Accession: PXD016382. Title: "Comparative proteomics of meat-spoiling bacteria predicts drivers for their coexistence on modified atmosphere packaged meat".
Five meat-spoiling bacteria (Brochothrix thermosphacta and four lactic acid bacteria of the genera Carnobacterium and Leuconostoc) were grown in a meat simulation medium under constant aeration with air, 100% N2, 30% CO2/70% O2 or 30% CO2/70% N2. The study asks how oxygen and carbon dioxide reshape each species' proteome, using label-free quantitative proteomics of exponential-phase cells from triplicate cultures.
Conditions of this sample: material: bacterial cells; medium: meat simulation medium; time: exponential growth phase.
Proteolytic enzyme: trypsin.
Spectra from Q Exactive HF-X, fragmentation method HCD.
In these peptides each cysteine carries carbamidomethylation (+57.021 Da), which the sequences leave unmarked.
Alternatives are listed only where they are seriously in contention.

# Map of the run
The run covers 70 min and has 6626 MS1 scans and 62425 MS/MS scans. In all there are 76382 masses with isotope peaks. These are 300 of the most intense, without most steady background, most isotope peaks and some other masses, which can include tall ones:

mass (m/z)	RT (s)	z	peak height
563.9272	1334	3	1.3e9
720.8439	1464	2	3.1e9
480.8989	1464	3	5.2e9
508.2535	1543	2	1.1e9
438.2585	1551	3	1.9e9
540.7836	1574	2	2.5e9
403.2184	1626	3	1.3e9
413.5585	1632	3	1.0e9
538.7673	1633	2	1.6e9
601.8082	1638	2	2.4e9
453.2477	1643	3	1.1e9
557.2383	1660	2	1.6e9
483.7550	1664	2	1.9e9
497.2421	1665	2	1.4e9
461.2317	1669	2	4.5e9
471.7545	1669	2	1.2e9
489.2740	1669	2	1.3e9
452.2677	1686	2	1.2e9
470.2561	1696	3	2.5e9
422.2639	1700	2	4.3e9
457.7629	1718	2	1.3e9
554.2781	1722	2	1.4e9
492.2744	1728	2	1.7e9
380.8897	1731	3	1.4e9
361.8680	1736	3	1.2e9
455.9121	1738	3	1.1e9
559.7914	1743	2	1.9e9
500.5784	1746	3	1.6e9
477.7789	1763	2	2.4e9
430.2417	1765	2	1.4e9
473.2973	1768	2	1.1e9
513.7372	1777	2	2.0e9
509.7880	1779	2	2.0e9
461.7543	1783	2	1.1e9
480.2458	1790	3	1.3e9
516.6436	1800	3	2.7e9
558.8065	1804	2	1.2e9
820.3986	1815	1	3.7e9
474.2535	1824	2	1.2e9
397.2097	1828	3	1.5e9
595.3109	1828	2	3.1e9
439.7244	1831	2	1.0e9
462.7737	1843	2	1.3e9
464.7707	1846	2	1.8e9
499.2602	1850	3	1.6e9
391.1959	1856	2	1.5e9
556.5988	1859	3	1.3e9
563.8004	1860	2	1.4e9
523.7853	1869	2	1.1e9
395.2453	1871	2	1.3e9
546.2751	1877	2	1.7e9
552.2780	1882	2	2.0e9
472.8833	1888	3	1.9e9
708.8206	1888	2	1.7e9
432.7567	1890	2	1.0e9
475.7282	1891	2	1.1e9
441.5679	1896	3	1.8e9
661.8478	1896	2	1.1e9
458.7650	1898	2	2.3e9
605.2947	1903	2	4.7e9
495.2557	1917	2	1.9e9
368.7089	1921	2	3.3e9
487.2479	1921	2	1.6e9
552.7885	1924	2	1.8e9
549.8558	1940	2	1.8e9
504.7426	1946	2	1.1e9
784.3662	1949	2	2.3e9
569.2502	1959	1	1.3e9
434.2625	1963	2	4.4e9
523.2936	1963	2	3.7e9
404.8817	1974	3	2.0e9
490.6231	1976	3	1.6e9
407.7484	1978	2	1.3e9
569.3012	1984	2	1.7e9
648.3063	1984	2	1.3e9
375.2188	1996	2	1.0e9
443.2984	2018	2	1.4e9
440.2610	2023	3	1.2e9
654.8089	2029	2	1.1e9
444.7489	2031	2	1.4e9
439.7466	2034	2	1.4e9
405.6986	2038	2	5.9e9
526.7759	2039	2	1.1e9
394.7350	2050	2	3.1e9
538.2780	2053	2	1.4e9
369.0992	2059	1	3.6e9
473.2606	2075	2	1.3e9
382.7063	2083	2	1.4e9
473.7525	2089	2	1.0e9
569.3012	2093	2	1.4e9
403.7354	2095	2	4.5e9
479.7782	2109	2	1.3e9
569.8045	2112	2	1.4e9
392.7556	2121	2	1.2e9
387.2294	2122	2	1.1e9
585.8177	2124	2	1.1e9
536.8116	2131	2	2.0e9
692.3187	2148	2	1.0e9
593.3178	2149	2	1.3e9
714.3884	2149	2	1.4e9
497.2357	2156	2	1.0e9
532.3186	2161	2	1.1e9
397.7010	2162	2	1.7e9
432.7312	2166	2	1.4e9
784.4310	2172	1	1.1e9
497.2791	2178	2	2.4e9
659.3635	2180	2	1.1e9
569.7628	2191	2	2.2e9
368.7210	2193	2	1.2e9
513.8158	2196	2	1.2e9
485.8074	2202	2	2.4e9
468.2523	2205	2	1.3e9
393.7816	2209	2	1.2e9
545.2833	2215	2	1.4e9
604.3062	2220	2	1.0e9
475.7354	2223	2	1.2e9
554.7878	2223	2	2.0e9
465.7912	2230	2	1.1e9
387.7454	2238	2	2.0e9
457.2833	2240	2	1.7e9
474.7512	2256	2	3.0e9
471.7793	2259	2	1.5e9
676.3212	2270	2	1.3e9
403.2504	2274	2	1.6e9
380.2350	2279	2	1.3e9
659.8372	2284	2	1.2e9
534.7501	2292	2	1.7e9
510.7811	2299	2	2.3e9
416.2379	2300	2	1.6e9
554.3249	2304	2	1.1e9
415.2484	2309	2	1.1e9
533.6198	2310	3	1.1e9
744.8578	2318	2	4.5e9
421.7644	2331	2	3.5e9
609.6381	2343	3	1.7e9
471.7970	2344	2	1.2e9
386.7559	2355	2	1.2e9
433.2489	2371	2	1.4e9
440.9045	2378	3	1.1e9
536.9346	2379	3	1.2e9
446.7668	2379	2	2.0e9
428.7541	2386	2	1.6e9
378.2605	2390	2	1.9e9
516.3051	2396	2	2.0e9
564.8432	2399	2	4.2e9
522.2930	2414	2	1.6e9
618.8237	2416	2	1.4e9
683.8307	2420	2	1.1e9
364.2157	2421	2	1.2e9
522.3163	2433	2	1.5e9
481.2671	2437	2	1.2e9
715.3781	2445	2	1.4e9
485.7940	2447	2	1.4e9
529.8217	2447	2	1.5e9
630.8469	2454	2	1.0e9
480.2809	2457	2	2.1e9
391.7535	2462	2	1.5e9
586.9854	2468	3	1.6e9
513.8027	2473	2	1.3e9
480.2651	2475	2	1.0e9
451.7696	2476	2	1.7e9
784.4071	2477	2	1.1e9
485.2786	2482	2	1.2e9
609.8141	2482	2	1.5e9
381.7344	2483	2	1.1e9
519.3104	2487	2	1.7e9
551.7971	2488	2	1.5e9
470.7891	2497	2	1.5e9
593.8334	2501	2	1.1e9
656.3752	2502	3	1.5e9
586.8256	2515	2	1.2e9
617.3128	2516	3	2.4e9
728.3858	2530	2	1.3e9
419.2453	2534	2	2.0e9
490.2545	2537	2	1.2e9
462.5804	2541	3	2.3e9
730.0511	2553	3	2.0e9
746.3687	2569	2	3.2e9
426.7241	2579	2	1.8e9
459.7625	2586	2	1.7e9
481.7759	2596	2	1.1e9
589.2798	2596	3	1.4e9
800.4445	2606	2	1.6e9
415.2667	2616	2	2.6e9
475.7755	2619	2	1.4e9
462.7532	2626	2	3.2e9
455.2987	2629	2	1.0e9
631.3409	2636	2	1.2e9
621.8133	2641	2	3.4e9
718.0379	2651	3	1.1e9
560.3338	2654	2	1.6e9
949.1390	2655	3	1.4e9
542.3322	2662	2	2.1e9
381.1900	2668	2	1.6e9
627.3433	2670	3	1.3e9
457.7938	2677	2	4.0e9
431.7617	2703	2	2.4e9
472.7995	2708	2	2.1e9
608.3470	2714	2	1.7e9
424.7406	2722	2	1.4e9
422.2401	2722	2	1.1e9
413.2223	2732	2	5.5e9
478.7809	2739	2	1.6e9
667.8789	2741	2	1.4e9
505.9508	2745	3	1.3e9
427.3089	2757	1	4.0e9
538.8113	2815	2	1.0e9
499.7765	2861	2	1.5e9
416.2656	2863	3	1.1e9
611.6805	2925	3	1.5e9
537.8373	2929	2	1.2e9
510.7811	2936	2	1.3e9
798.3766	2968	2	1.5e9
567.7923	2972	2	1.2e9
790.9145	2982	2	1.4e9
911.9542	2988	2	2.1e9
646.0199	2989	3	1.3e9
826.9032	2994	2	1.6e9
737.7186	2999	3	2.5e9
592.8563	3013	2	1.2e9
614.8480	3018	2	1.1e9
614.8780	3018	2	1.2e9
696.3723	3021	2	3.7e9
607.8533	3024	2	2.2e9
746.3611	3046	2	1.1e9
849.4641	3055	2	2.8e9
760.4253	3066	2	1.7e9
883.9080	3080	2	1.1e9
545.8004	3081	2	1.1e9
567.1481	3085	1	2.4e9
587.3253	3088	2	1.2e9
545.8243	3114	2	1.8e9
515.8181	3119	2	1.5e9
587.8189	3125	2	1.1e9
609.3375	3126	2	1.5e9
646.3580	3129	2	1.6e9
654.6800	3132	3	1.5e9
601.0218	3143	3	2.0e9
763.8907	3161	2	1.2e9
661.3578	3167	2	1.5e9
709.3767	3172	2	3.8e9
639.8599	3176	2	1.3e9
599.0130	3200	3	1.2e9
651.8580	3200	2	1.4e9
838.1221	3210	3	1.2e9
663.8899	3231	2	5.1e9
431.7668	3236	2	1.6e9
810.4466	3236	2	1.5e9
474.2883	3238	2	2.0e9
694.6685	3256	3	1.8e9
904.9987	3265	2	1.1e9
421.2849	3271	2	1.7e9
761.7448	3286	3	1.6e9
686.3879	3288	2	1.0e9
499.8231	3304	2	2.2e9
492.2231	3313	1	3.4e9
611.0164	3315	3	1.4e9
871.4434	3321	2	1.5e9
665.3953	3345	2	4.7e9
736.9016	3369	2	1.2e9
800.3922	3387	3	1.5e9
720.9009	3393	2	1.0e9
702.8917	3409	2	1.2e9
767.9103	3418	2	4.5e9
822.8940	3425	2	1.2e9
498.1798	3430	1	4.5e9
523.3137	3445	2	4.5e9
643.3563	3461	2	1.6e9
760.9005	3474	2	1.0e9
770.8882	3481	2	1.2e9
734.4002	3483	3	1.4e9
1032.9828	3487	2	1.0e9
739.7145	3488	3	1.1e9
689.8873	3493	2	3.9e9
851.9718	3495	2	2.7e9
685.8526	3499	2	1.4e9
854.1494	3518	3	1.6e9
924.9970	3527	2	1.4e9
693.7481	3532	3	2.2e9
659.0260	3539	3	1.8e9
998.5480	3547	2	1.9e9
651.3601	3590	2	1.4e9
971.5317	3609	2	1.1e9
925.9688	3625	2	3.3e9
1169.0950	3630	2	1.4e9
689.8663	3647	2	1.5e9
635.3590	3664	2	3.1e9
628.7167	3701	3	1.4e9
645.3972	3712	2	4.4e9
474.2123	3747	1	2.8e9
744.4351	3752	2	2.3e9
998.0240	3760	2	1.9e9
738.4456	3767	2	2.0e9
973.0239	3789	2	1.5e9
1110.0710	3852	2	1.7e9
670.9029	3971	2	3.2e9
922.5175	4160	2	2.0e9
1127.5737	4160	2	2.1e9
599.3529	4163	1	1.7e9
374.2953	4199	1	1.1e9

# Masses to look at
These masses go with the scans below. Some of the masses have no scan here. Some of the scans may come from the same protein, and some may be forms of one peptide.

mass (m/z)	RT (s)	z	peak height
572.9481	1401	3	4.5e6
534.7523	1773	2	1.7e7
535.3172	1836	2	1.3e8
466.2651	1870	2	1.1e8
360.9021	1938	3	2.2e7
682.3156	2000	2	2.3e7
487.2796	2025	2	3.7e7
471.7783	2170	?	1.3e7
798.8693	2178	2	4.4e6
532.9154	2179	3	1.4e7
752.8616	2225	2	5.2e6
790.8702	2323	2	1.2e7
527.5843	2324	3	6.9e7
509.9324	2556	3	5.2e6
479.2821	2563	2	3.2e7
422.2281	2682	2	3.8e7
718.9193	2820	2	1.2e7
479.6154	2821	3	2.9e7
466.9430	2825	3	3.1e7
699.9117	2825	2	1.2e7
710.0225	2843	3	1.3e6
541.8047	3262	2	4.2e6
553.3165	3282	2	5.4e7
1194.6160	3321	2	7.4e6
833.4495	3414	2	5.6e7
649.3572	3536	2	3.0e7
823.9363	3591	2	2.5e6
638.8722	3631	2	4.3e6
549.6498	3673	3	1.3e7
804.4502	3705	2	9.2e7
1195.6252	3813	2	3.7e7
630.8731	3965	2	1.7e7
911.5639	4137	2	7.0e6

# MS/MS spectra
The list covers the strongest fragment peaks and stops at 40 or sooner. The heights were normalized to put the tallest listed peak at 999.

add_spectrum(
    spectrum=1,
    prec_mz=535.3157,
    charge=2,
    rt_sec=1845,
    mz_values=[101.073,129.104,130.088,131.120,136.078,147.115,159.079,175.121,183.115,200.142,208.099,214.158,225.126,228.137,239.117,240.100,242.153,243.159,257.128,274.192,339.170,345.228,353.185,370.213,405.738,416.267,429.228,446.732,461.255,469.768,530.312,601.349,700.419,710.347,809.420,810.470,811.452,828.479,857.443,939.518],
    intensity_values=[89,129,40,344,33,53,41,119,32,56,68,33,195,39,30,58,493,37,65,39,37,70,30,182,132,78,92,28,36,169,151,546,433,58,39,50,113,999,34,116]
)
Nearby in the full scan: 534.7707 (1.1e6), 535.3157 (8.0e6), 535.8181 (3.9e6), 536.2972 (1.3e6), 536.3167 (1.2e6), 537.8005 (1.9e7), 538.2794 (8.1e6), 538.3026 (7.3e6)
Peptide: LQQVANAAVR (confidence 0.99)
Protein: Ribonuclease J (rnj, A0AAW9K8Y8)
Ion assignments:
| m/z | ion |
|---|---|
| 175.121 | y1 |
| 274.192 | y2 |
| 345.228 | y3 |
| 416.267 | y4 |
| 530.312 | y5 |
| 601.349 | y6 |
| 700.419 | y7 |
| 828.479 | y8 |
| 242.153 | b2 |
| 370.213 | b3 |
| 811.452 | y8-NH3 |
| 939.518 | y9-NH3 |
| 225.126 | b2-NH3 |
| 353.185 | b3-NH3 |
| 214.158 | a2 |
| 200.142 | int(QV-CO) |
| 228.137 | int(QV) |
| 257.128 | int(QQ) |
| 101.073 | immonium Q |

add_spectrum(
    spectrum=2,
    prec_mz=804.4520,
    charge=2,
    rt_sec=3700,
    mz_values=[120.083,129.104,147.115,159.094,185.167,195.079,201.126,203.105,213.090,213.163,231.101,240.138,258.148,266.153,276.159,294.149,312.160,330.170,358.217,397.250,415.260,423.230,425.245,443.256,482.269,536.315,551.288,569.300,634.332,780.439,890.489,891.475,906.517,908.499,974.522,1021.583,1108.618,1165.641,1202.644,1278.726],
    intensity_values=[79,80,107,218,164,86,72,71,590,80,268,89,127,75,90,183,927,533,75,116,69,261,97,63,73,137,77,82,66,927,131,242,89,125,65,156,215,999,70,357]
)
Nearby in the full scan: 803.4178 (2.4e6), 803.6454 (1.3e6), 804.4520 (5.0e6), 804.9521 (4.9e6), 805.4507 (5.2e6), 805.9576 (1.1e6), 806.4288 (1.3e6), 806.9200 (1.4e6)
Peptide: ETVIGSLQPFLFEK (confidence 0.99)
Protein: Ribonuclease J (rnj, A0AAW9K8Y8)
Ion assignments:
| m/z | ion |
|---|---|
| 147.115 | y1 |
| 276.159 | y2 |
| 423.230 | y3 |
| 536.315 | y4 |
| 780.439 | y6 |
| 908.499 | y7 |
| 1021.583 | y8 |
| 1108.618 | y9 |
| 1165.641 | y10 |
| 1278.726 | y11 |
| 231.101 | b2 |
| 330.170 | b3 |
| 443.256 | b4 |
| 129.104 | y1-H2O |
| 258.148 | y2-H2O |
| 890.489 | y7-H2O |
| 891.475 | y7-NH3 |
| 213.090 | b2-H2O |
| 312.160 | b3-H2O |
| 425.245 | b4-H2O |
| 482.269 | b5-H2O |
| 569.300 | b6-H2O |
| 203.105 | a2 |
| 415.260 | a4 |
| 185.167 | int(VI-CO) |
| 201.126 | int(TV) |
| 213.163 | int(VI) |
| 358.217 | int(PFL) |
| 634.332 | int(PFLFE) |
| 120.083 | immonium F |

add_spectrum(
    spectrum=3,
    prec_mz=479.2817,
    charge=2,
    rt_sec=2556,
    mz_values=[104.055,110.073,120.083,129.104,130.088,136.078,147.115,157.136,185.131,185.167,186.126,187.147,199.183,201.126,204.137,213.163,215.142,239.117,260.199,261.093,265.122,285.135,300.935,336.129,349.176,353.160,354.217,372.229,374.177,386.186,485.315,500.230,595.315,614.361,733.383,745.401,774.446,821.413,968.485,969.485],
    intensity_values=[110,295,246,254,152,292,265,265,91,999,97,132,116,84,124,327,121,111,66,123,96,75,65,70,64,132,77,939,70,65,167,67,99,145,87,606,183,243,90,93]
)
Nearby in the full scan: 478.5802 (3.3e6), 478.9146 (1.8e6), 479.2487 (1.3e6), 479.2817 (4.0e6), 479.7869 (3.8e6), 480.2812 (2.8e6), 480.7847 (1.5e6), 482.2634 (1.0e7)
Peptide: VIMEIPAGK (confidence 0.99)
Protein: NUDIX hydrolase (RAK27_16030, A0AAW9KAM7)
Ion assignments:
| m/z | ion |
|---|---|
| 147.115 | y1 |
| 204.137 | y2 |
| 372.229 | y4 |
| 485.315 | y5 |
| 614.361 | y6 |
| 745.401 | y7 |
| 213.163 | b2 |
| 129.104 | y1-H2O |
| 130.088 | y1-NH3 |
| 186.126 | y2-H2O |
| 354.217 | y4-H2O |
| 185.167 | a2 |
| 261.093 | int(ME) |
| 374.177 | int(IME) |
| 104.055 | immonium M |

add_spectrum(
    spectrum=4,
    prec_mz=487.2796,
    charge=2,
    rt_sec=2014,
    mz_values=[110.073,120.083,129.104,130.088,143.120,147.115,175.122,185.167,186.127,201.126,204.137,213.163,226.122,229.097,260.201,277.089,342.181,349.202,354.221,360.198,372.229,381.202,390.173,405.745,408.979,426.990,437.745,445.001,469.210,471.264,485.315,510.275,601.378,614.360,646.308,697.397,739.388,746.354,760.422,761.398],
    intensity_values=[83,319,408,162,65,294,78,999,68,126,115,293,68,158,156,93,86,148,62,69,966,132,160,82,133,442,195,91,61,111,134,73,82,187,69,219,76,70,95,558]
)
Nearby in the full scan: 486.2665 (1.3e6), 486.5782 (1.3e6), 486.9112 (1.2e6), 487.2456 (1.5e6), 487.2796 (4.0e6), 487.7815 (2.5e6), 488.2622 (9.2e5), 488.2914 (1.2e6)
Compared with scan 3, this peptide measures about 16.00 Da heavier. Shared peaks include scan 3's b2, y1, y2, y4, y5 and y6. Moved by the same mass: scan 3's y7 to 761.398.
Peptide: VIM(+15.99)EIPAGK (confidence 0.99)
Protein: NUDIX hydrolase (RAK27_16030, A0AAW9KAM7)
Ion assignments:
| m/z | ion |
|---|---|
| 147.115 | y1 |
| 204.137 | y2 |
| 372.229 | y4 |
| 485.315 | y5 |
| 614.360 | y6 |
| 761.398 | y7 |
| 381.202 | y7++ |
| 437.745 | y8++ |
| 213.163 | b2 |
| 360.198 | b3 |
| 129.104 | y1-H2O |
| 130.088 | y1-NH3 |
| 186.127 | y2-H2O |
| 354.221 | y4-H2O |
| 697.397 | y7-CH4SO |
| 349.202 | y7-CH4SO++ |
| 405.745 | y8-CH4SO++ |
| 185.167 | a2 |
| 226.122 | int(PAG) |
| 277.089 | int(M(+15.99)E) |
| 390.173 | int(IM(+15.99)E) |

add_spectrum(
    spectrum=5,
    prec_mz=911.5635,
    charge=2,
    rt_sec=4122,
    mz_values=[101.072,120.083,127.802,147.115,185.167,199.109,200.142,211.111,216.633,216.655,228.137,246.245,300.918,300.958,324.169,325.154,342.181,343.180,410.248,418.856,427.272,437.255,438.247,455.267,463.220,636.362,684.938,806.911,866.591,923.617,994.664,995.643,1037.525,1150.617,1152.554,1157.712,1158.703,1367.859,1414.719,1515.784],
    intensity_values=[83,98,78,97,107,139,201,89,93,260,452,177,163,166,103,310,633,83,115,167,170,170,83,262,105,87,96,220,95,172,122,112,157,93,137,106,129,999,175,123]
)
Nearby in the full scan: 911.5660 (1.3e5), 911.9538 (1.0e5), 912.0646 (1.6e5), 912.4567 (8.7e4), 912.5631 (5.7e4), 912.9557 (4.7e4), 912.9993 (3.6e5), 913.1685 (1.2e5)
Peptide: QVNIPIYAGPLALALIR (confidence 0.90)
Protein: Ribonuclease J (rnj, A0AAW9K8Y8)
Ion assignments:
| m/z | ion |
|---|---|
| 866.591 | y8 |
| 923.617 | y9 |
| 1157.712 | y11 |
| 1367.859 | y13 |
| 228.137 | b2 |
| 342.181 | b3 |
| 455.267 | b4 |
| 211.111 | b2-NH3 |
| 324.169 | b3-H2O |
| 325.154 | b3-NH3 |
| 437.255 | b4-H2O |
| 101.072 | a1 |
| 200.142 | a2 |
| 427.272 | a4 |

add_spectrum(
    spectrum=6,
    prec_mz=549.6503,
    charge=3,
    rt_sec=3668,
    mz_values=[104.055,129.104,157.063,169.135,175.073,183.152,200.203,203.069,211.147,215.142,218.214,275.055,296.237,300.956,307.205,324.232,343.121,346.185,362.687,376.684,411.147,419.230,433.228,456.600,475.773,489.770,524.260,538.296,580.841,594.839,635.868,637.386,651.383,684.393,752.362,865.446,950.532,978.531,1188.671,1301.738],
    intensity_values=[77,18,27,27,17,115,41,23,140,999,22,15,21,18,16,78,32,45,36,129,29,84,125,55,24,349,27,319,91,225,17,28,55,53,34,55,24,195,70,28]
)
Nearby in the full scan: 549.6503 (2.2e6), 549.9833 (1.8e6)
Peptide: TERHPMILPIIMPV (confidence 0.99)
Protein: Ribonuclease J (rnj, A0AAW9K8Y8)
Ion assignments:
| m/z | ion |
|---|---|
| 215.142 | y2 |
| 346.185 | y3 |
| 524.260 | b4 |
| 752.362 | b6 |
| 376.684 | b6++ |
| 865.446 | b7 |
| 433.228 | b7++ |
| 978.531 | b8 |
| 489.770 | b8++ |
| 538.296 | b9++ |
| 1188.671 | b10 |
| 594.839 | b10++ |
| 651.383 | b11++ |
| 950.532 | a8 |
| 183.152 | int(LP-CO) |
| 211.147 | int(LP) |
| 324.232 | int(ILP) |
| 104.055 | immonium M |

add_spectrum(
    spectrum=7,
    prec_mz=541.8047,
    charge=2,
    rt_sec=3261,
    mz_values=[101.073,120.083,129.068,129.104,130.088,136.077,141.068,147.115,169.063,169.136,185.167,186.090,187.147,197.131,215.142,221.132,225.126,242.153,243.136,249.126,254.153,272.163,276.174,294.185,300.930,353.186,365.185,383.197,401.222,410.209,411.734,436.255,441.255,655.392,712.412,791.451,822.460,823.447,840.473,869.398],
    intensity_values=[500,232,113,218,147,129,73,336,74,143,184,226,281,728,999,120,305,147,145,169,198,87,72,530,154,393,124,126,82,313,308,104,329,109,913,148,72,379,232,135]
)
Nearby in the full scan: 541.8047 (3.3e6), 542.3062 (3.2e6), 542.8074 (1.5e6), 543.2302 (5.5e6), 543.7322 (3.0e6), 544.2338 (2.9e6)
Peptide: ELQGITFFK (confidence 0.99)
Protein: Lipoprotein (RAK27_10990, A0AAW9JR54)
Ion assignments:
| m/z | ion |
|---|---|
| 147.115 | y1 |
| 294.185 | y2 |
| 441.255 | y3 |
| 655.392 | y5 |
| 712.412 | y6 |
| 840.473 | y7 |
| 243.136 | b2 |
| 129.104 | y1-H2O |
| 130.088 | y1-NH3 |
| 276.174 | y2-H2O |
| 822.460 | y7-H2O |
| 823.447 | y7-NH3 |
| 411.734 | y7-H2O++ |
| 225.126 | b2-H2O |
| 353.186 | b3-H2O |
| 410.209 | b4-H2O |
| 215.142 | a2 |
| 186.090 | int(QG) |
| 221.132 | int(TF-CO) |
| 242.153 | int(LQ) |
| 249.126 | int(TF) |
| 254.153 | int(GIT-H2O) |
| 272.163 | int(GIT) |
| 101.073 | immonium Q |
| 120.083 | immonium F |

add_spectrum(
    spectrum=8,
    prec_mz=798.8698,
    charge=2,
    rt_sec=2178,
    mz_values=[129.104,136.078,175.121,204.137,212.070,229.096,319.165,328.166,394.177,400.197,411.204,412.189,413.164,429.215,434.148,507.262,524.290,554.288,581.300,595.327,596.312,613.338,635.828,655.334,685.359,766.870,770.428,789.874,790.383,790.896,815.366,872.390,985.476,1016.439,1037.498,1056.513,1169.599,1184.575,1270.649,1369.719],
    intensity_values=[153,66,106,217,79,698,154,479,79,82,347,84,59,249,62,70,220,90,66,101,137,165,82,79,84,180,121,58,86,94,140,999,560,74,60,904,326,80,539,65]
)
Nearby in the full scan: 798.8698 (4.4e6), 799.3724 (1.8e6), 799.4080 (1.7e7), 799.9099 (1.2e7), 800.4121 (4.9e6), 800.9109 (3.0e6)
Peptide: M(+15.99)AGHFNAGDVYVDGK (confidence 0.90)
Protein: Ribonuclease J (rnj, A0AAW9K8Y8)
Ion assignments:
| m/z | ion |
|---|---|
| 204.137 | y2 |
| 319.165 | y3 |
| 581.300 | y5 |
| 1037.498 | y10 |
| 1184.575 | y11 |
| 413.164 | b4 |
| 1016.439 | b10 |
| 129.104 | y1-H2O |
| 766.870 | precursor-CH4SO++ |
| 136.078 | immonium Y |

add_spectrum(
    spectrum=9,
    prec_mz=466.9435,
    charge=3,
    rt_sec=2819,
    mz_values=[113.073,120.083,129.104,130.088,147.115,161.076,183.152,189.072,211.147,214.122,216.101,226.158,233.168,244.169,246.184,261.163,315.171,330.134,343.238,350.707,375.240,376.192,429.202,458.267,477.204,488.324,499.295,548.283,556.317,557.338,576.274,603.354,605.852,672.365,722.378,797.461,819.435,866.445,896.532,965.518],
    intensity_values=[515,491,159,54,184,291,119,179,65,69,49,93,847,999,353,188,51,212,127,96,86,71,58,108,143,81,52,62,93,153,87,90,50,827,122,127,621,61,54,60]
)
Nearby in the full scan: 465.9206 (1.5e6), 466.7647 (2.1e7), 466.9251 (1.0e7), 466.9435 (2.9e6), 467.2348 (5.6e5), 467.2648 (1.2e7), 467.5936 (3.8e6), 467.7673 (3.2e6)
Peptide: TKDILAGPDILSR (confidence 0.90)
Protein: Ribonuclease J (rnj, A0AAW9K8Y8)
Ion assignments:
| m/z | ion |
|---|---|
| 375.240 | y3 |
| 488.324 | y4 |
| 603.354 | y5 |
| 350.707 | y6++ |
| 458.267 | b4 |
Probable co-eluting peptide: IFDVDVPK (2+, m/z 466.76): y1 147.115, y2 244.169, b2 261.163, y3 343.238, b3 376.192, y5 557.338, y6 672.365, y7 819.435

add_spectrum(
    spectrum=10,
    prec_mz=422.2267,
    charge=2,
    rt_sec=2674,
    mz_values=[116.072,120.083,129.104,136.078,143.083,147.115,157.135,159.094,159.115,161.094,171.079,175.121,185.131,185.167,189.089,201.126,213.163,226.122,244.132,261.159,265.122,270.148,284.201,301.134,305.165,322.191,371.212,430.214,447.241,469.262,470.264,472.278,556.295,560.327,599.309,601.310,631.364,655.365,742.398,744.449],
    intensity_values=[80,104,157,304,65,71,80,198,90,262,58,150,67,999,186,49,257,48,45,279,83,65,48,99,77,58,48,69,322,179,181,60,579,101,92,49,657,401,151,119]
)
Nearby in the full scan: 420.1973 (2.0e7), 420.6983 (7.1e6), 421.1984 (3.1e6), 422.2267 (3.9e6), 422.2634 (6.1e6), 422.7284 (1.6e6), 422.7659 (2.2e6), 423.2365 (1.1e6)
Peptide: TSVSFFR (confidence 0.99)
Protein: Ribonuclease J (rnj, A0AAW9K8Y8)
Ion assignments:
| m/z | ion |
|---|---|
| 175.121 | y1 |
| 322.191 | y2 |
| 469.262 | y3 |
| 556.295 | y4 |
| 655.365 | y5 |
| 742.398 | y6 |
| 189.089 | b2 |
| 305.165 | y2-NH3 |
| 171.079 | b2-H2O |
| 270.148 | b3-H2O |
| 161.094 | a2 |
| 120.083 | immonium F |
Probable co-eluting peptide: VIAIWNK (2+, m/z 422.26): y1 147.115, b2 213.163, y2 261.159, b3 284.201, y3 447.241, y4 560.327, y5 631.364, y6 744.449

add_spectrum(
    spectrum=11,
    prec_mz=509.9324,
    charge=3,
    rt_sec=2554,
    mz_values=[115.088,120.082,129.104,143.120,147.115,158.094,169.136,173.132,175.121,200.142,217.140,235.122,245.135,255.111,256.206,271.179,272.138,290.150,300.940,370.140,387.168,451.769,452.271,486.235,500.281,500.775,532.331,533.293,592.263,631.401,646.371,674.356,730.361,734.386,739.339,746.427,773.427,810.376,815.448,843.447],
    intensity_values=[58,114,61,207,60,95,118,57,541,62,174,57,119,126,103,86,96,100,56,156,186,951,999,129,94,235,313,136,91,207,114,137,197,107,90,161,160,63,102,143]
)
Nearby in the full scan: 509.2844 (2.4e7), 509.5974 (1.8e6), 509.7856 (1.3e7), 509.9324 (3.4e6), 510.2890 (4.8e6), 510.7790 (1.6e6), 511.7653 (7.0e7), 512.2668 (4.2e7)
Peptide: HPGAVAIAAFTNDDK selected as M+1 (confidence 0.90)
Protein: NUDIX hydrolase (RAK27_16030, A0AAW9KAM7)
Ion assignments:
| m/z | ion |
|---|---|
| 147.115 | y1 |
| 592.263 | y5 |
| 739.339 | y6 |
| 810.376 | y7 |
| 235.122 | b2 |
| 533.293 | b6 |
| 646.371 | b7 |
| 129.104 | y1-H2O |
| 120.082 | immonium F |

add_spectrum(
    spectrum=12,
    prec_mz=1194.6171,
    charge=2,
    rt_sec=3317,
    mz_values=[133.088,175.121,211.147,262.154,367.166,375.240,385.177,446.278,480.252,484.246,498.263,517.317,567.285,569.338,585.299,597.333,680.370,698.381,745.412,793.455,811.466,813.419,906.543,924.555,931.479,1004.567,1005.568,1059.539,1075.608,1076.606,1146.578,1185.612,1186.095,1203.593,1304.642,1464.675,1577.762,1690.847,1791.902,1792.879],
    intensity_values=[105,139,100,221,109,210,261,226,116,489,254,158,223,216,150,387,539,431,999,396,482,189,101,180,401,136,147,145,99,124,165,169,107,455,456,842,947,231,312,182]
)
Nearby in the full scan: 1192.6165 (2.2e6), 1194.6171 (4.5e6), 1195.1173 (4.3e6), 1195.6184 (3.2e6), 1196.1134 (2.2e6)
Peptide: LPASEVTILCTGSQGEPMAALSR (confidence 0.99)
Protein: Ribonuclease J (rnj, A0AAW9K8Y8)
Ion assignments:
| m/z | ion |
|---|---|
| 175.121 | y1 |
| 262.154 | y2 |
| 375.240 | y3 |
| 446.278 | y4 |
| 517.317 | y5 |
| 745.412 | y7 |
| 931.479 | y9 |
| 1059.539 | y10 |
| 1146.578 | y11 |
| 1203.593 | y12 |
| 1304.642 | y13 |
| 1464.675 | y14 |
| 1577.762 | y15 |
| 1690.847 | y16 |
| 1791.902 | y17 |
| 211.147 | b2 |
| 498.263 | b5 |
| 597.333 | b6 |
| 698.381 | b7 |
| 811.466 | b8 |
| 924.555 | b9 |
| 480.252 | b5-H2O |
| 680.370 | b7-H2O |
| 793.455 | b8-H2O |
| 906.543 | b9-H2O |
| 569.338 | a6 |
| 1186.095 | precursor-NH3++ |
| 385.177 | int(PASE) |
| 484.246 | int(PASEV) |
| 585.299 | int(PASEVT) |

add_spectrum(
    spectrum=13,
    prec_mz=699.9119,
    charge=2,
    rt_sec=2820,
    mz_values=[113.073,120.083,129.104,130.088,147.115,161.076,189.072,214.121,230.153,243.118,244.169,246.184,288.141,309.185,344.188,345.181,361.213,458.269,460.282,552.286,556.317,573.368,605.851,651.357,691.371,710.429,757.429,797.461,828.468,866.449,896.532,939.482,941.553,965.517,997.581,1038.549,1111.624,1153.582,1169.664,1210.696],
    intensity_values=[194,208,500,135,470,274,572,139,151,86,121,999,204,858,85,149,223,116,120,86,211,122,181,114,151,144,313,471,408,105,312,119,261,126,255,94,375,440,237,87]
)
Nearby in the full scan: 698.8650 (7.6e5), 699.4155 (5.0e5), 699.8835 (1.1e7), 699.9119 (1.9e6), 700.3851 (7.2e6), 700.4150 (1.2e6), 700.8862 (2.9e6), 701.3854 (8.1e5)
Peptide: TKDILAGPDILSR (confidence 0.90)
Protein: Ribonuclease J (rnj, A0AAW9K8Y8)
Ion assignments:
| m/z | ion |
|---|---|
| 757.429 | y7 |
| 828.468 | y8 |
| 941.553 | y9 |
| 1169.664 | y11 |
| 230.153 | b2 |
| 345.181 | b3 |
| 458.269 | b4 |
Probable co-eluting peptide: GMVNTVSHLVDVK (2+, m/z 699.88): y1 147.115, b2 189.072, y2 246.184, b3 288.141, y3 361.213, y4 460.282, y5 573.368, y6 710.429, y7 797.461, y8 896.532, b9 939.482, y9 997.581, b10 1038.549, y10 1111.624, b11 1153.582, y11 1210.696

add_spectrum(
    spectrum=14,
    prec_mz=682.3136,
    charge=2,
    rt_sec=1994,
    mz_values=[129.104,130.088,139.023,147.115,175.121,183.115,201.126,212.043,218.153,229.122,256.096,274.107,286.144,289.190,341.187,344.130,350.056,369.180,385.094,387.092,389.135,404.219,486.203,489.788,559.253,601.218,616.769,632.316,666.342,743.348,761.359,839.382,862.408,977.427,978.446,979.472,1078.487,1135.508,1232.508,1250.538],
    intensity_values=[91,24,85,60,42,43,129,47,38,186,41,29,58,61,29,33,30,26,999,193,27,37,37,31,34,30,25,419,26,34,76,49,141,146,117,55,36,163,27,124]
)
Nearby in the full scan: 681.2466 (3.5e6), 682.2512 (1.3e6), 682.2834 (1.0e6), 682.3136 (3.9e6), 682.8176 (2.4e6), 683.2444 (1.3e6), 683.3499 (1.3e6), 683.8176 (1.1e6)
Peptide: IDGTDTEPMDAAK (confidence 0.99)
Protein: NUDIX hydrolase (RAK27_16030, A0AAW9KAM7)
Ion assignments:
| m/z | ion |
|---|---|
| 147.115 | y1 |
| 218.153 | y2 |
| 289.190 | y3 |
| 404.219 | y4 |
| 632.316 | y6 |
| 761.359 | y7 |
| 862.408 | y8 |
| 1078.487 | y10 |
| 1135.508 | y11 |
| 1250.538 | y12 |
| 229.122 | b2 |
| 286.144 | b3 |
| 129.104 | y1-H2O |
| 130.088 | y1-NH3 |
| 743.348 | y7-H2O |
| 559.253 | y11-H2O++ |
| 616.769 | y12-H2O++ |
| 369.180 | b4-H2O |
| 201.126 | a2 |
| 256.096 | int(DGT-H2O) |
| 274.107 | int(DGT) |
| 344.130 | int(PMD) |
| 389.135 | int(DGTD) |

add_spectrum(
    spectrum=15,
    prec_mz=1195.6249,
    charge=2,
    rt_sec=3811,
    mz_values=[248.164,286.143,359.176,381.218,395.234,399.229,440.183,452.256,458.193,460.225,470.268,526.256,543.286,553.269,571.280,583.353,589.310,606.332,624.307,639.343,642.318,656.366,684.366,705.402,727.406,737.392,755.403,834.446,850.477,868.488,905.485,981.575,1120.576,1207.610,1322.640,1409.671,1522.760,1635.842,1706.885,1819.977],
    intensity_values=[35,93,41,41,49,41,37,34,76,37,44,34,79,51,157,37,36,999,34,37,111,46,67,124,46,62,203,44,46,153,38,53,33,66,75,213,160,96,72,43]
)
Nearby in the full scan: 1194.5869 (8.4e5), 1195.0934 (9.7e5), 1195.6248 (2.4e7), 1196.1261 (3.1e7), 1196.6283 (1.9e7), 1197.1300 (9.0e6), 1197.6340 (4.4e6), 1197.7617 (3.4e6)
Peptide: IGDEGVLALLSDSTNAEVPNFTK (confidence 0.99)
Protein: Ribonuclease J (rnj, A0AAW9K8Y8)
Ion assignments:
| m/z | ion |
|---|---|
| 248.164 | y2 |
| 395.234 | y3 |
| 606.332 | y5 |
| 705.402 | y6 |
| 834.446 | y7 |
| 905.485 | y8 |
| 1120.576 | y10 |
| 1207.610 | y11 |
| 1322.640 | y12 |
| 1409.671 | y13 |
| 1522.760 | y14 |
| 1635.842 | y15 |
| 1706.885 | y16 |
| 1819.977 | y17 |
| 286.143 | b3 |
| 571.280 | b6 |
| 684.366 | b7 |
| 755.403 | b8 |
| 868.488 | b9 |
| 981.575 | b10 |
| 589.310 | y5-NH3 |
| 553.269 | b6-H2O |
| 737.392 | b8-H2O |
| 850.477 | b9-H2O |
| 543.286 | a6 |
| 656.366 | a7 |
| 727.406 | a8 |
| 359.176 | int(PNF) |
| 399.229 | int(EGVL) |
| 460.225 | int(PNFT) |

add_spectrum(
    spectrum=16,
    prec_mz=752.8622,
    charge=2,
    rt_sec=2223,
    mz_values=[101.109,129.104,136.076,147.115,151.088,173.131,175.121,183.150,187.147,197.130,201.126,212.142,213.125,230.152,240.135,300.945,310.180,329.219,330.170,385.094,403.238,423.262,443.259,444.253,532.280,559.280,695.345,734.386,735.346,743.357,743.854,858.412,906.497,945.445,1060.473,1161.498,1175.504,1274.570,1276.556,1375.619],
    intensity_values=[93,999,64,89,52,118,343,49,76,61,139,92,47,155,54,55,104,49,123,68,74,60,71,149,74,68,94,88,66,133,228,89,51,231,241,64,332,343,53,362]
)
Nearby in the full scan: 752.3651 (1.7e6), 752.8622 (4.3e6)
Peptide: no confident match

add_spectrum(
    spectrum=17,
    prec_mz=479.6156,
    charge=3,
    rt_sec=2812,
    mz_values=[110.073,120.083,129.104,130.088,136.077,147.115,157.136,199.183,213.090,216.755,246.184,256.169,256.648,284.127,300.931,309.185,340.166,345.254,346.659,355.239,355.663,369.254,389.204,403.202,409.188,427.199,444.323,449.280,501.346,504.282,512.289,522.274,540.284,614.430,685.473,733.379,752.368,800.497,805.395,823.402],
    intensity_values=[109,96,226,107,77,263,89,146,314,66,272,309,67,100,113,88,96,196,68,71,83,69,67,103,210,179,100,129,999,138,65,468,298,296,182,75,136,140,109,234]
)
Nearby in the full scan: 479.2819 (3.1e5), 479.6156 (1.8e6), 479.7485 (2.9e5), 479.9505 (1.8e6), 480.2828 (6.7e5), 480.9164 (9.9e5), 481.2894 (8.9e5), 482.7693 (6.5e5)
Peptide: TTHSIPDALGVVVK (confidence 0.99)
Protein: Ribonuclease J (rnj, A0AAW9K8Y8)
Ion assignments:
| m/z | ion |
|---|---|
| 147.115 | y1 |
| 246.184 | y2 |
| 345.254 | y3 |
| 444.323 | y4 |
| 501.346 | y5 |
| 614.430 | y6 |
| 685.473 | y7 |
| 800.497 | y8 |
| 449.280 | y9++ |
| 340.166 | b3 |
| 427.199 | b4 |
| 540.284 | b5 |
| 752.368 | b7 |
| 823.402 | b8 |
| 129.104 | y1-H2O |
| 130.088 | y1-NH3 |
| 409.188 | b4-H2O |
| 522.274 | b5-H2O |
| 805.395 | b8-H2O |
| 403.202 | b8-H2O++ |
| 512.289 | a5 |
| 213.090 | int(PD) |
| 256.169 | int(GVV) |
| 284.127 | int(PDA) |
| 355.239 | int(GVVV) |
| 369.254 | int(LGVV) |
| 110.073 | immonium H |

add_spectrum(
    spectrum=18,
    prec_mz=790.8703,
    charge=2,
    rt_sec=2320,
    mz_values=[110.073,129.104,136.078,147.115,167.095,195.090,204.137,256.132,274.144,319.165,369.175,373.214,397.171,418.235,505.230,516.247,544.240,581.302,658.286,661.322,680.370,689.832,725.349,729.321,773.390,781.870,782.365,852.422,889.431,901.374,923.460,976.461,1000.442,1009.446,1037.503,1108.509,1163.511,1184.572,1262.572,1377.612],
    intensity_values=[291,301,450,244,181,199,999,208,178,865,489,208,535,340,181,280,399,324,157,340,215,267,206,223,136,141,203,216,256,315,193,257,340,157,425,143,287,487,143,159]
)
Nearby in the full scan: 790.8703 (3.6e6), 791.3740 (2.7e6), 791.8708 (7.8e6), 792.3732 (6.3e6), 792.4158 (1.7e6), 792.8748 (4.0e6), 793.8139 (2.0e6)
Against scan 8, the neutral mass is about 16.00 Da lighter. Recurring here: that scan's y2, y3, y5, y10 and y11. Moved by the same mass: that scan's b4 to 397.171, b10 to 1000.442.
Peptide: MAGHFNAGDVYVDGK (confidence 0.99)
Protein: Ribonuclease J (rnj, A0AAW9K8Y8)
Ion assignments:
| m/z | ion |
|---|---|
| 147.115 | y1 |
| 204.137 | y2 |
| 319.165 | y3 |
| 418.235 | y4 |
| 581.302 | y5 |
| 680.370 | y6 |
| 852.422 | y8 |
| 923.460 | y9 |
| 1037.503 | y10 |
| 1184.572 | y11 |
| 661.322 | y12++ |
| 689.832 | y13++ |
| 725.349 | y14++ |
| 397.171 | b4 |
| 544.240 | b5 |
| 658.286 | b6 |
| 729.321 | b7 |
| 901.374 | b9 |
| 1000.442 | b10 |
| 1163.511 | b11 |
| 1262.572 | b12 |
| 1377.612 | b13 |
| 129.104 | y1-H2O |
| 369.175 | a4 |
| 516.247 | a5 |
| 781.870 | precursor-H2O++ |
| 782.365 | precursor-NH3++ |
| 167.095 | int(GH-CO) |
| 195.090 | int(GH) |
| 110.073 | immonium H |
| 136.078 | immonium Y |

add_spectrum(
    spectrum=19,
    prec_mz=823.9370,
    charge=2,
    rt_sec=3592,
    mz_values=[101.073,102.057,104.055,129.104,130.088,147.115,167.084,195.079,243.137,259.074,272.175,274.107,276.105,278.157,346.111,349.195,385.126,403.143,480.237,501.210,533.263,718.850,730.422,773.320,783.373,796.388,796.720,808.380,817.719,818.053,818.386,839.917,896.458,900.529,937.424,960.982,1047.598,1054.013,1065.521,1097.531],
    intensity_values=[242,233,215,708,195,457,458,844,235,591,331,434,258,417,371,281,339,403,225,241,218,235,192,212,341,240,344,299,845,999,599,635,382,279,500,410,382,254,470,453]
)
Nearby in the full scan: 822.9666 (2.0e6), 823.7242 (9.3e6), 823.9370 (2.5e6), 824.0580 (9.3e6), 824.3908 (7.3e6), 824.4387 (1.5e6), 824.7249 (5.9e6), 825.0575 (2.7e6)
Peptide: NN(+0.98)EAAVFGIGGLGEIGK (confidence 0.20); or N(+0.98)NEAAVFGIGGLGEIGK (confidence 0.20)
The site of the modification is ambiguous.
Protein: Ribonuclease J (rnj, A0AAW9K8Y8), if the peptide is right
Ion assignments (first sequence):
| m/z | ion |
|---|---|
| 147.115 | y1 |
| 730.422 | y8 |
| 900.529 | y10 |
| 1047.598 | y11 |
| 130.088 | y1-NH3 |

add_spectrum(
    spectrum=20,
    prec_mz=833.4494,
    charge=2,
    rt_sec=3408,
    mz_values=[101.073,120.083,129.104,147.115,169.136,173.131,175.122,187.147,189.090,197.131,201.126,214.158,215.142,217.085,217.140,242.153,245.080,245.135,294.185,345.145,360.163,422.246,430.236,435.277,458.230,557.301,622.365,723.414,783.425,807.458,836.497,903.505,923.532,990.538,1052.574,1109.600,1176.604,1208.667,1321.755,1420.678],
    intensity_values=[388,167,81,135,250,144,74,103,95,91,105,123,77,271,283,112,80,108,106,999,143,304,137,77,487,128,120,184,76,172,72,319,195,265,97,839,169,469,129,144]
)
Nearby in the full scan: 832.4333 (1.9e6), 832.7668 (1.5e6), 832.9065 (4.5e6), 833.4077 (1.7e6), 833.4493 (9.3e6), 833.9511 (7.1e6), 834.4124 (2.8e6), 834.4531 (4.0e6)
Peptide: SEQIVGESITSIFQK (confidence 0.98)
Protein: Ribonuclease J (rnj, A0AAW9K8Y8)
Ion assignments:
| m/z | ion |
|---|---|
| 147.115 | y1 |
| 422.246 | y3 |
| 622.365 | y5 |
| 723.414 | y6 |
| 836.497 | y7 |
| 923.532 | y8 |
| 1052.574 | y9 |
| 1109.600 | y10 |
| 1208.667 | y11 |
| 1321.755 | y12 |
| 217.085 | b2 |
| 345.145 | b3 |
| 458.230 | b4 |
| 557.301 | b5 |
| 129.104 | y1-H2O |
| 189.090 | a2 |
| 430.236 | a4 |
| 173.131 | int(SI-CO) |
| 187.147 | int(IT-CO) |
| 197.131 | int(IT-H2O) |
| 201.126 | int(SI) |
| 214.158 | int(QI-CO) |
| 215.142 | int(IT) |
| 242.153 | int(QI) |
| 101.073 | immonium Q |
| 120.083 | immonium F |
Probable co-eluting peptide: LMDEGESPEEILFR (2+, m/z 832.91): y1 175.122, b2 245.135, b3 360.163, y3 435.277, y7 903.505, y8 990.538, y10 1176.604, y12 1420.678

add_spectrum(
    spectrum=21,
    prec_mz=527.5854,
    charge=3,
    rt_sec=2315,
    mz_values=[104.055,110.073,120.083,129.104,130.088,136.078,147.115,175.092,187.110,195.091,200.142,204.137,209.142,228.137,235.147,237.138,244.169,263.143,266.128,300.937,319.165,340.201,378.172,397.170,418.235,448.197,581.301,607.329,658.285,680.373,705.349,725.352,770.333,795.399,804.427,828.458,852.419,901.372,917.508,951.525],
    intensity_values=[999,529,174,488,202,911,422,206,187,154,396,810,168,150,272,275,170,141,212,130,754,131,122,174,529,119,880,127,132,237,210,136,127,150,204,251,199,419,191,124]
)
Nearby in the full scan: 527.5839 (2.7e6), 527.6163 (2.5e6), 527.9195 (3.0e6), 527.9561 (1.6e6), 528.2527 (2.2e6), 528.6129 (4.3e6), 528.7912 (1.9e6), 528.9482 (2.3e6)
Same neutral mass as scan 18, in a different charge state and at about the same time. Recurring here: scan 18's y1, y2, y3, y4, y5, y6, y8 and y14++.
Peptide: MAGHFNAGDVYVDGK (confidence 0.99)
Protein: Ribonuclease J (rnj, A0AAW9K8Y8)
Ion assignments:
| m/z | ion |
|---|---|
| 147.115 | y1 |
| 204.137 | y2 |
| 319.165 | y3 |
| 418.235 | y4 |
| 581.301 | y5 |
| 680.373 | y6 |
| 795.399 | y7 |
| 852.419 | y8 |
| 725.352 | y14++ |
| 397.170 | b4 |
| 658.285 | b6 |
| 901.372 | b9 |
| 129.104 | y1-H2O |
| 130.088 | y1-NH3 |
| 187.110 | y2-NH3 |
| 175.092 | a2 |
| 195.091 | int(GH) |
| 235.147 | int(VY-CO) |
| 263.143 | int(VY) |
| 266.128 | int(AGH) |
| 378.172 | int(DVY) |
| 104.055 | immonium M |
| 110.073 | immonium H |
| 120.083 | immonium F |
| 136.078 | immonium Y |

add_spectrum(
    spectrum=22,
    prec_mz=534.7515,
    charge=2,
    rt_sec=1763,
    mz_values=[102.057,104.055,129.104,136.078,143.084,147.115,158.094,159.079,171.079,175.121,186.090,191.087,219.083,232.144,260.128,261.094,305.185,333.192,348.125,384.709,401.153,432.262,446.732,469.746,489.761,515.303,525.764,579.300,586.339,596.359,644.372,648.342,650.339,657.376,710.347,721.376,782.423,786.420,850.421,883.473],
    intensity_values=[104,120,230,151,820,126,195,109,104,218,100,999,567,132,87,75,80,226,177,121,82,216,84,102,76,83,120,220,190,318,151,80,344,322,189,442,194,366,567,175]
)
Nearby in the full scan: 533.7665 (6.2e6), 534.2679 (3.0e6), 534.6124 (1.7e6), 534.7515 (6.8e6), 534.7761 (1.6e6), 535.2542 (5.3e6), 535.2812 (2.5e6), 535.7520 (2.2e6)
Peptide: SMEAAM(+15.99)VTGR (confidence 0.99)
Protein: Ribonuclease J (rnj, A0AAW9K8Y8)
Ion assignments:
| m/z | ion |
|---|---|
| 175.121 | y1 |
| 232.144 | y2 |
| 333.192 | y3 |
| 432.262 | y4 |
| 579.300 | y5 |
| 650.339 | y6 |
| 721.376 | y7 |
| 850.421 | y8 |
| 219.083 | b2 |
| 348.125 | b3 |
| 158.094 | y1-NH3 |
| 515.303 | y5-CH4SO |
| 586.339 | y6-CH4SO |
| 657.376 | y7-CH4SO |
| 786.420 | y8-CH4SO |
| 401.153 | b4-H2O |
| 191.087 | a2 |
| 143.084 | int(AA) |
| 159.079 | int(TG) |
| 261.094 | int(ME) |
| 102.057 | immonium E |
| 104.055 | immonium M |

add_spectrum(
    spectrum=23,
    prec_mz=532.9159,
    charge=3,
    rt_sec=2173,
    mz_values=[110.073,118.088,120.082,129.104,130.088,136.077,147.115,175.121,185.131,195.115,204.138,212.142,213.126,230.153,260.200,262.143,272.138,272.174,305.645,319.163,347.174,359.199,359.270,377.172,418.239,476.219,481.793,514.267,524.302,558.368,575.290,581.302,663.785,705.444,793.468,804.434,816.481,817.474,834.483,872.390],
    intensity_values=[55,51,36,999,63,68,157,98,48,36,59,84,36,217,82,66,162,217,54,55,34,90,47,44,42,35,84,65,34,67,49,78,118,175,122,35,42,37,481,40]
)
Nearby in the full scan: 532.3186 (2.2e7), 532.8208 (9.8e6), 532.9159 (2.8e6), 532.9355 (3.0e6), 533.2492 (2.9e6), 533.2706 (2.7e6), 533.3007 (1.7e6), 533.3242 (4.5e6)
The same neutral mass as scan 8, at another charge and at about the same time. Recurring here: that scan's y2, y3 and y5.
Peptide: M(+15.99)AGHFNAGDVYVDGK (confidence 0.90)
Protein: Ribonuclease J (rnj, A0AAW9K8Y8)
Ion assignments:
| m/z | ion |
|---|---|
| 147.115 | y1 |
| 204.138 | y2 |
| 319.163 | y3 |
| 581.302 | y5 |
| 130.088 | y1-NH3 |
| 110.073 | immonium H |
| 120.082 | immonium F |
| 136.077 | immonium Y |

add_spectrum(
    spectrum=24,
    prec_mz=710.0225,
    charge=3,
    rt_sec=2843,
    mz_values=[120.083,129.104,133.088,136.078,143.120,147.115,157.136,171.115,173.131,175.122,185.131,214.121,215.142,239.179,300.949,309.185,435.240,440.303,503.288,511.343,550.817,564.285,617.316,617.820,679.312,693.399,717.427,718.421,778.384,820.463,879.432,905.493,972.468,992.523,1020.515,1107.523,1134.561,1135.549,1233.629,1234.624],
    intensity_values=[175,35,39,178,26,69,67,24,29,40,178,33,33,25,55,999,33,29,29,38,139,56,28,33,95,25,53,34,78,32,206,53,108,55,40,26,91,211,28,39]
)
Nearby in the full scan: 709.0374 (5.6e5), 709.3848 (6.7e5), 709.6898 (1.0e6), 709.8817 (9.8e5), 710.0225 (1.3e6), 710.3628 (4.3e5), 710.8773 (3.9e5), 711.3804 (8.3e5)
Peptide: none found

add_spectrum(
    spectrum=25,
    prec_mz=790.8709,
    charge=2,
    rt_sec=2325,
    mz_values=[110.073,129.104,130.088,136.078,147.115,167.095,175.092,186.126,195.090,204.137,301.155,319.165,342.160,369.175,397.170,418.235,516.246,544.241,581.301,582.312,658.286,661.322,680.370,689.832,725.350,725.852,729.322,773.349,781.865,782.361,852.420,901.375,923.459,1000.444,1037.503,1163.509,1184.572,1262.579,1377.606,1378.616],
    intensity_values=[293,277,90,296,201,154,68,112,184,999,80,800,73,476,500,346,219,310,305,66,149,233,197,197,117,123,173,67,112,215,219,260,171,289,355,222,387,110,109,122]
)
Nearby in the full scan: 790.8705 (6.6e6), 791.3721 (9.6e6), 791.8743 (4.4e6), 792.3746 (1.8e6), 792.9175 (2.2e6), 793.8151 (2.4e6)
The same precursor as scan 18 and at about the same time. Recurring here: scan 18's y6, y8, y9, y10, y11, y12++, y13++ and y14++.
Peptide: MAGHFNAGDVYVDGK (confidence 0.99)
Protein: Ribonuclease J (rnj, A0AAW9K8Y8)
Ion assignments:
| m/z | ion |
|---|---|
| 147.115 | y1 |
| 204.137 | y2 |
| 319.165 | y3 |
| 418.235 | y4 |
| 581.301 | y5 |
| 680.370 | y6 |
| 852.420 | y8 |
| 923.459 | y9 |
| 1037.503 | y10 |
| 1184.572 | y11 |
| 661.322 | y12++ |
| 689.832 | y13++ |
| 725.350 | y14++ |
| 397.170 | b4 |
| 544.241 | b5 |
| 658.286 | b6 |
| 729.322 | b7 |
| 901.375 | b9 |
| 1000.444 | b10 |
| 1163.509 | b11 |
| 1262.579 | b12 |
| 1377.606 | b13 |
| 129.104 | y1-H2O |
| 130.088 | y1-NH3 |
| 186.126 | y2-H2O |
| 301.155 | y3-H2O |
| 175.092 | a2 |
| 369.175 | a4 |
| 516.246 | a5 |
| 781.865 | precursor-H2O++ |
| 782.361 | precursor-NH3++ |
| 167.095 | int(GH-CO) |
| 195.090 | int(GH) |
| 342.160 | int(GHF) |
| 110.073 | immonium H |
| 136.078 | immonium Y |
| 725.852 | y14++ 13C |
| 1378.616 | b13 13C |

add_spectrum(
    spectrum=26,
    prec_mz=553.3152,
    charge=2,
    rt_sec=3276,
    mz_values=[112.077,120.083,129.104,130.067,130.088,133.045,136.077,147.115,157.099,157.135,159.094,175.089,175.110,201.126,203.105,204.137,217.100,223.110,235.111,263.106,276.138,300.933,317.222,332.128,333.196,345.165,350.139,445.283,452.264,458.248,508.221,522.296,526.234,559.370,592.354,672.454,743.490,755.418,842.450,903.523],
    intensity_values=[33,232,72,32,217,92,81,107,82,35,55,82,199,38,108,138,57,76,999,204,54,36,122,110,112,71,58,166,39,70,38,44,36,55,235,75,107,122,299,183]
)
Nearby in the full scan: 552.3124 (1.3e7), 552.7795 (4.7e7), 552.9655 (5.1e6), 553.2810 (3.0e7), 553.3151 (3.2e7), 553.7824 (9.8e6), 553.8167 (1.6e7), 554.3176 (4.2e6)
Peptide: TTCALLLWK (confidence 0.99)
Protein: NUDIX hydrolase (RAK27_16030, A0AAW9KAM7)
Ion assignments:
| m/z | ion |
|---|---|
| 147.115 | y1 |
| 333.196 | y2 |
| 559.370 | y4 |
| 672.454 | y5 |
| 743.490 | y6 |
| 903.523 | y7 |
| 452.264 | y7++ |
| 203.105 | b2 |
| 129.104 | y1-H2O |
| 130.088 | y1-NH3 |
| 755.418 | b7-H2O |
| 175.110 | a2 |
| 345.165 | int(CAL) |
| 458.248 | int(CALL) |
| 133.045 | immonium C(cam) |
| 159.094 | immonium W |
Probable co-eluting peptide: DFSYFGALGK (2+, m/z 552.78): y2 204.137, b2 263.106, y3 317.222, b3 350.139, y5 445.283, y6 592.354, y8 842.450

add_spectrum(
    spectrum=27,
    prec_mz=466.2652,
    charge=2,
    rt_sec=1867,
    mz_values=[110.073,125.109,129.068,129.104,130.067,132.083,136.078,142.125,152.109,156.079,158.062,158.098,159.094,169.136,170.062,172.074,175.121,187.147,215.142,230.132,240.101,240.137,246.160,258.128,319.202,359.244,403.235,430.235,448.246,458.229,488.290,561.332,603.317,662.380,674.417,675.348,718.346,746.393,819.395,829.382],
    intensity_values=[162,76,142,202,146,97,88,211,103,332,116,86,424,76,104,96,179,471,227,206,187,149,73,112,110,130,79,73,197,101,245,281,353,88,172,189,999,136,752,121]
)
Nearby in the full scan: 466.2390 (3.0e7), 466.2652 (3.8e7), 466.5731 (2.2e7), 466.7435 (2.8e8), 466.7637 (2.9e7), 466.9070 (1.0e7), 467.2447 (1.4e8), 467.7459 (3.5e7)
Peptide: EQIIETAK (confidence 0.80)
Ion assignments:
| m/z | ion |
|---|---|
| 319.202 | y3 |
| 448.246 | y4 |
| 561.332 | y5 |
| 674.417 | y6 |
| 430.235 | y4-H2O |
| 240.101 | b2-H2O |

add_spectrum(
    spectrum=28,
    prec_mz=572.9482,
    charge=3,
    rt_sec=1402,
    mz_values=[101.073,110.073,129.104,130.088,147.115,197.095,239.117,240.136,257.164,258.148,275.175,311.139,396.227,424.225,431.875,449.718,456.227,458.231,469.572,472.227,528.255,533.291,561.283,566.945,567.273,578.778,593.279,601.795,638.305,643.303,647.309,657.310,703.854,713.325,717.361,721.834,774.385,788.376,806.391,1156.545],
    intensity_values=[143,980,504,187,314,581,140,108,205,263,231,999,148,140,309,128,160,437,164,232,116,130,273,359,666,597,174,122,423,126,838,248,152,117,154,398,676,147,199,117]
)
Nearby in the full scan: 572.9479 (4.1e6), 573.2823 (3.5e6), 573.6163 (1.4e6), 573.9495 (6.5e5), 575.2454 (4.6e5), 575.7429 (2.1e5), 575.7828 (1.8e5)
Peptide: VN(-17.03)NIHTSGHGGQQEQK (confidence 0.65); or VNN(-17.03)IHTSGHGGQQEQK (confidence 0.05)
The site of the modification is ambiguous.
Protein: Ribonuclease J (rnj, A0AAW9K8Y8), if the peptide is right
Ion assignments (first sequence):
| m/z | ion |
|---|---|
| 147.115 | y1 |
| 275.175 | y2 |
| 717.361 | y6 |
| 774.385 | y7 |
| 456.227 | y8++ |
| 528.255 | y10++ |
| 1156.545 | y11 |
| 578.778 | y11++ |
| 647.309 | y12++ |
| 703.854 | y13++ |
| 469.572 | y13+++ |
| 197.095 | b2 |
| 311.139 | b3 |
| 424.225 | b4 |
| 561.283 | b5 |
| 806.391 | b8 |
| 472.227 | b9++ |
| 593.279 | b12++ |
| 657.310 | b13++ |
| 721.834 | b14++ |
| 129.104 | y1-H2O |
| 130.088 | y1-NH3 |
| 257.164 | y2-H2O |
| 258.148 | y2-NH3 |
| 638.305 | y12-H2O++ |
| 788.376 | b8-H2O |
| 713.325 | b14-NH3++ |
| 396.227 | a4 |
| 533.291 | a5 |
| 566.945 | precursor-H2O+++ |
| 567.273 | precursor-NH3+++ |
| 239.117 | int(HT) |
| 101.073 | immonium Q |
| 110.073 | immonium H |

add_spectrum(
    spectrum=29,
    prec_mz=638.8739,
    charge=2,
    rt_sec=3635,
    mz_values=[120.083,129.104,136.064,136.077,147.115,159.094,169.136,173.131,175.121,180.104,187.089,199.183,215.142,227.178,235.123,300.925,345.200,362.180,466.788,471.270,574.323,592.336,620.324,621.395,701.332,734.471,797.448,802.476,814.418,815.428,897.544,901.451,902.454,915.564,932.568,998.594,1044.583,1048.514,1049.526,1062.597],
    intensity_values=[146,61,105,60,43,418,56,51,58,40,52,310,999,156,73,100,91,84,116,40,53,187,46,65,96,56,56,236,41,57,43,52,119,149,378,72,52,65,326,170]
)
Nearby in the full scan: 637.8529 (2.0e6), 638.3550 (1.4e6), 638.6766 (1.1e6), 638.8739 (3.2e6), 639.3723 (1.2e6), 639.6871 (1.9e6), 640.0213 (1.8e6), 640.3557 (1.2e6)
Peptide: HPMILPIIM(+15.99)PV (confidence 0.90)
Protein: Ribonuclease J (rnj, A0AAW9K8Y8)
Ion assignments:
| m/z | ion |
|---|---|
| 215.142 | y2 |
| 362.180 | y3 |
| 235.123 | b2 |
| 592.336 | b5 |
| 345.200 | b6++ |
| 802.476 | b7 |
| 915.564 | b8 |
| 1062.597 | b9 |
| 574.323 | b5-H2O |
| 897.544 | b8-H2O |
| 998.594 | b9-CH4SO |
| 1044.583 | b9-H2O |
| 471.270 | int(PIIM(+15.99)) |

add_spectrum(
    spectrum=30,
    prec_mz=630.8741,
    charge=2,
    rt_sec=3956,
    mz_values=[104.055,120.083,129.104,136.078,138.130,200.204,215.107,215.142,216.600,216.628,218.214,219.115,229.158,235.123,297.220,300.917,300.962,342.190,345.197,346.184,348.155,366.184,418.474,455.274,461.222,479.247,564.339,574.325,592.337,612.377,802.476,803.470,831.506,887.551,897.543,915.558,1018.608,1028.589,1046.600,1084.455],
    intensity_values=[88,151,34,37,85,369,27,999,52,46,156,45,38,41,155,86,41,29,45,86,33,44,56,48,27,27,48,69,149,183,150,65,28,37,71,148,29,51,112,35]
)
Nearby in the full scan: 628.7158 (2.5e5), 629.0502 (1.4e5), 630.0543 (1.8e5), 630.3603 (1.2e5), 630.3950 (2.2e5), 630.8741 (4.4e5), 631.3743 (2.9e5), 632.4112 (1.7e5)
Against scan 29, the neutral mass is about 16.00 Da lighter. Shared peaks include scan 29's b2, b5, b6++, b7, b8 and y2. Shifted by that mass: scan 29's b9 to 1046.600, y3 to 346.184.
Peptide: HPMILPIIMPV (confidence 0.99)
Protein: Ribonuclease J (rnj, A0AAW9K8Y8)
Ion assignments:
| m/z | ion |
|---|---|
| 215.142 | y2 |
| 346.184 | y3 |
| 235.123 | b2 |
| 479.247 | b4 |
| 592.337 | b5 |
| 345.197 | b6++ |
| 802.476 | b7 |
| 915.558 | b8 |
| 1046.600 | b9 |
| 348.155 | b3-H2O |
| 574.325 | b5-H2O |
| 897.543 | b8-H2O |
| 1028.589 | b9-H2O |
| 564.339 | a5 |
| 1018.608 | a9 |
| 342.190 | int(PMI) |
| 455.274 | int(PMIL) |
| 104.055 | immonium M |

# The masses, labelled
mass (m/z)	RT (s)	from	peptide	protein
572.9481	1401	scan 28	VN(-17.03)NIHTSGHGGQQEQK (uncertain)	rnj, if the peptide is right
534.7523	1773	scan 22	SMEAAM(+15.99)VTGR	rnj
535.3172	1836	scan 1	LQQVANAAVR	rnj
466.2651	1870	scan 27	EQIIETAK (uncertain)	-
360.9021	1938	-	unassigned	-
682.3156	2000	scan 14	IDGTDTEPMDAAK	NUDIX hydrolase (A0AAW9KAM7)
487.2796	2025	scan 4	VIM(+15.99)EIPAGK	NUDIX hydrolase (A0AAW9KAM7)
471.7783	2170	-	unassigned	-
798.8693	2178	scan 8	M(+15.99)AGHFNAGDVYVDGK	rnj
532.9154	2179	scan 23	M(+15.99)AGHFNAGDVYVDGK	rnj
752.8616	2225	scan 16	unassigned	-
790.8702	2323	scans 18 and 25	MAGHFNAGDVYVDGK	rnj
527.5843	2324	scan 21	MAGHFNAGDVYVDGK	rnj
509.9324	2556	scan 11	HPGAVAIAAFTNDDK selected as M+1	NUDIX hydrolase (A0AAW9KAM7)
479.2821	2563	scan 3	VIMEIPAGK	NUDIX hydrolase (A0AAW9KAM7)
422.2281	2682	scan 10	TSVSFFR	rnj
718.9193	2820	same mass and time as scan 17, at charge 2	TTHSIPDALGVVVK	rnj
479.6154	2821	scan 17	TTHSIPDALGVVVK	rnj
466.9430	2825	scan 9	TKDILAGPDILSR	rnj
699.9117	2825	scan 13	TKDILAGPDILSR	rnj
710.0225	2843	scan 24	unassigned	-
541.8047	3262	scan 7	ELQGITFFK	Lipoprotein (A0AAW9JR54)
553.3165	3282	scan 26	TTCALLLWK	NUDIX hydrolase (A0AAW9KAM7)
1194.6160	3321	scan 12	LPASEVTILCTGSQGEPMAALSR	rnj
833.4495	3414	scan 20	SEQIVGESITSIFQK	rnj
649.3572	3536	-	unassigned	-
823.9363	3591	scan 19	NN(+0.98)EAAVFGIGGLGEIGK (only a guess)	rnj, if the peptide is right
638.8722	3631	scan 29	HPMILPIIM(+15.99)PV	rnj
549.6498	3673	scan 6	TERHPMILPIIMPV	rnj
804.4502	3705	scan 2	ETVIGSLQPFLFEK	rnj
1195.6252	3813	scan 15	IGDEGVLALLSDSTNAEVPNFTK	rnj
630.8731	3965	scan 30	HPMILPIIMPV	rnj
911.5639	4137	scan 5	QVNIPIYAGPLALALIR	rnj

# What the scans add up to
- Scans 1, 2, 5, 6, 8, 9, 10, 12, 13, 15, 17, 18, 20, 21, 22, 23, 25, 29 and 30: 13 peptides of Ribonuclease J (rnj, A0AAW9K8Y8). These scans cover residues 90-106, 134-154, 185-222, 239-248, 259-268, 289-311, 432-446, 478-490 and 530-557 of its 557 residues. Scans 19 and 28 may belong here too.
- Scans 3, 4, 11, 14 and 26: 4 peptides of NUDIX hydrolase (RAK27_16030, A0AAW9KAM7). These scans cover residues 41-55, 69-90 and 168-176 of its 187 residues.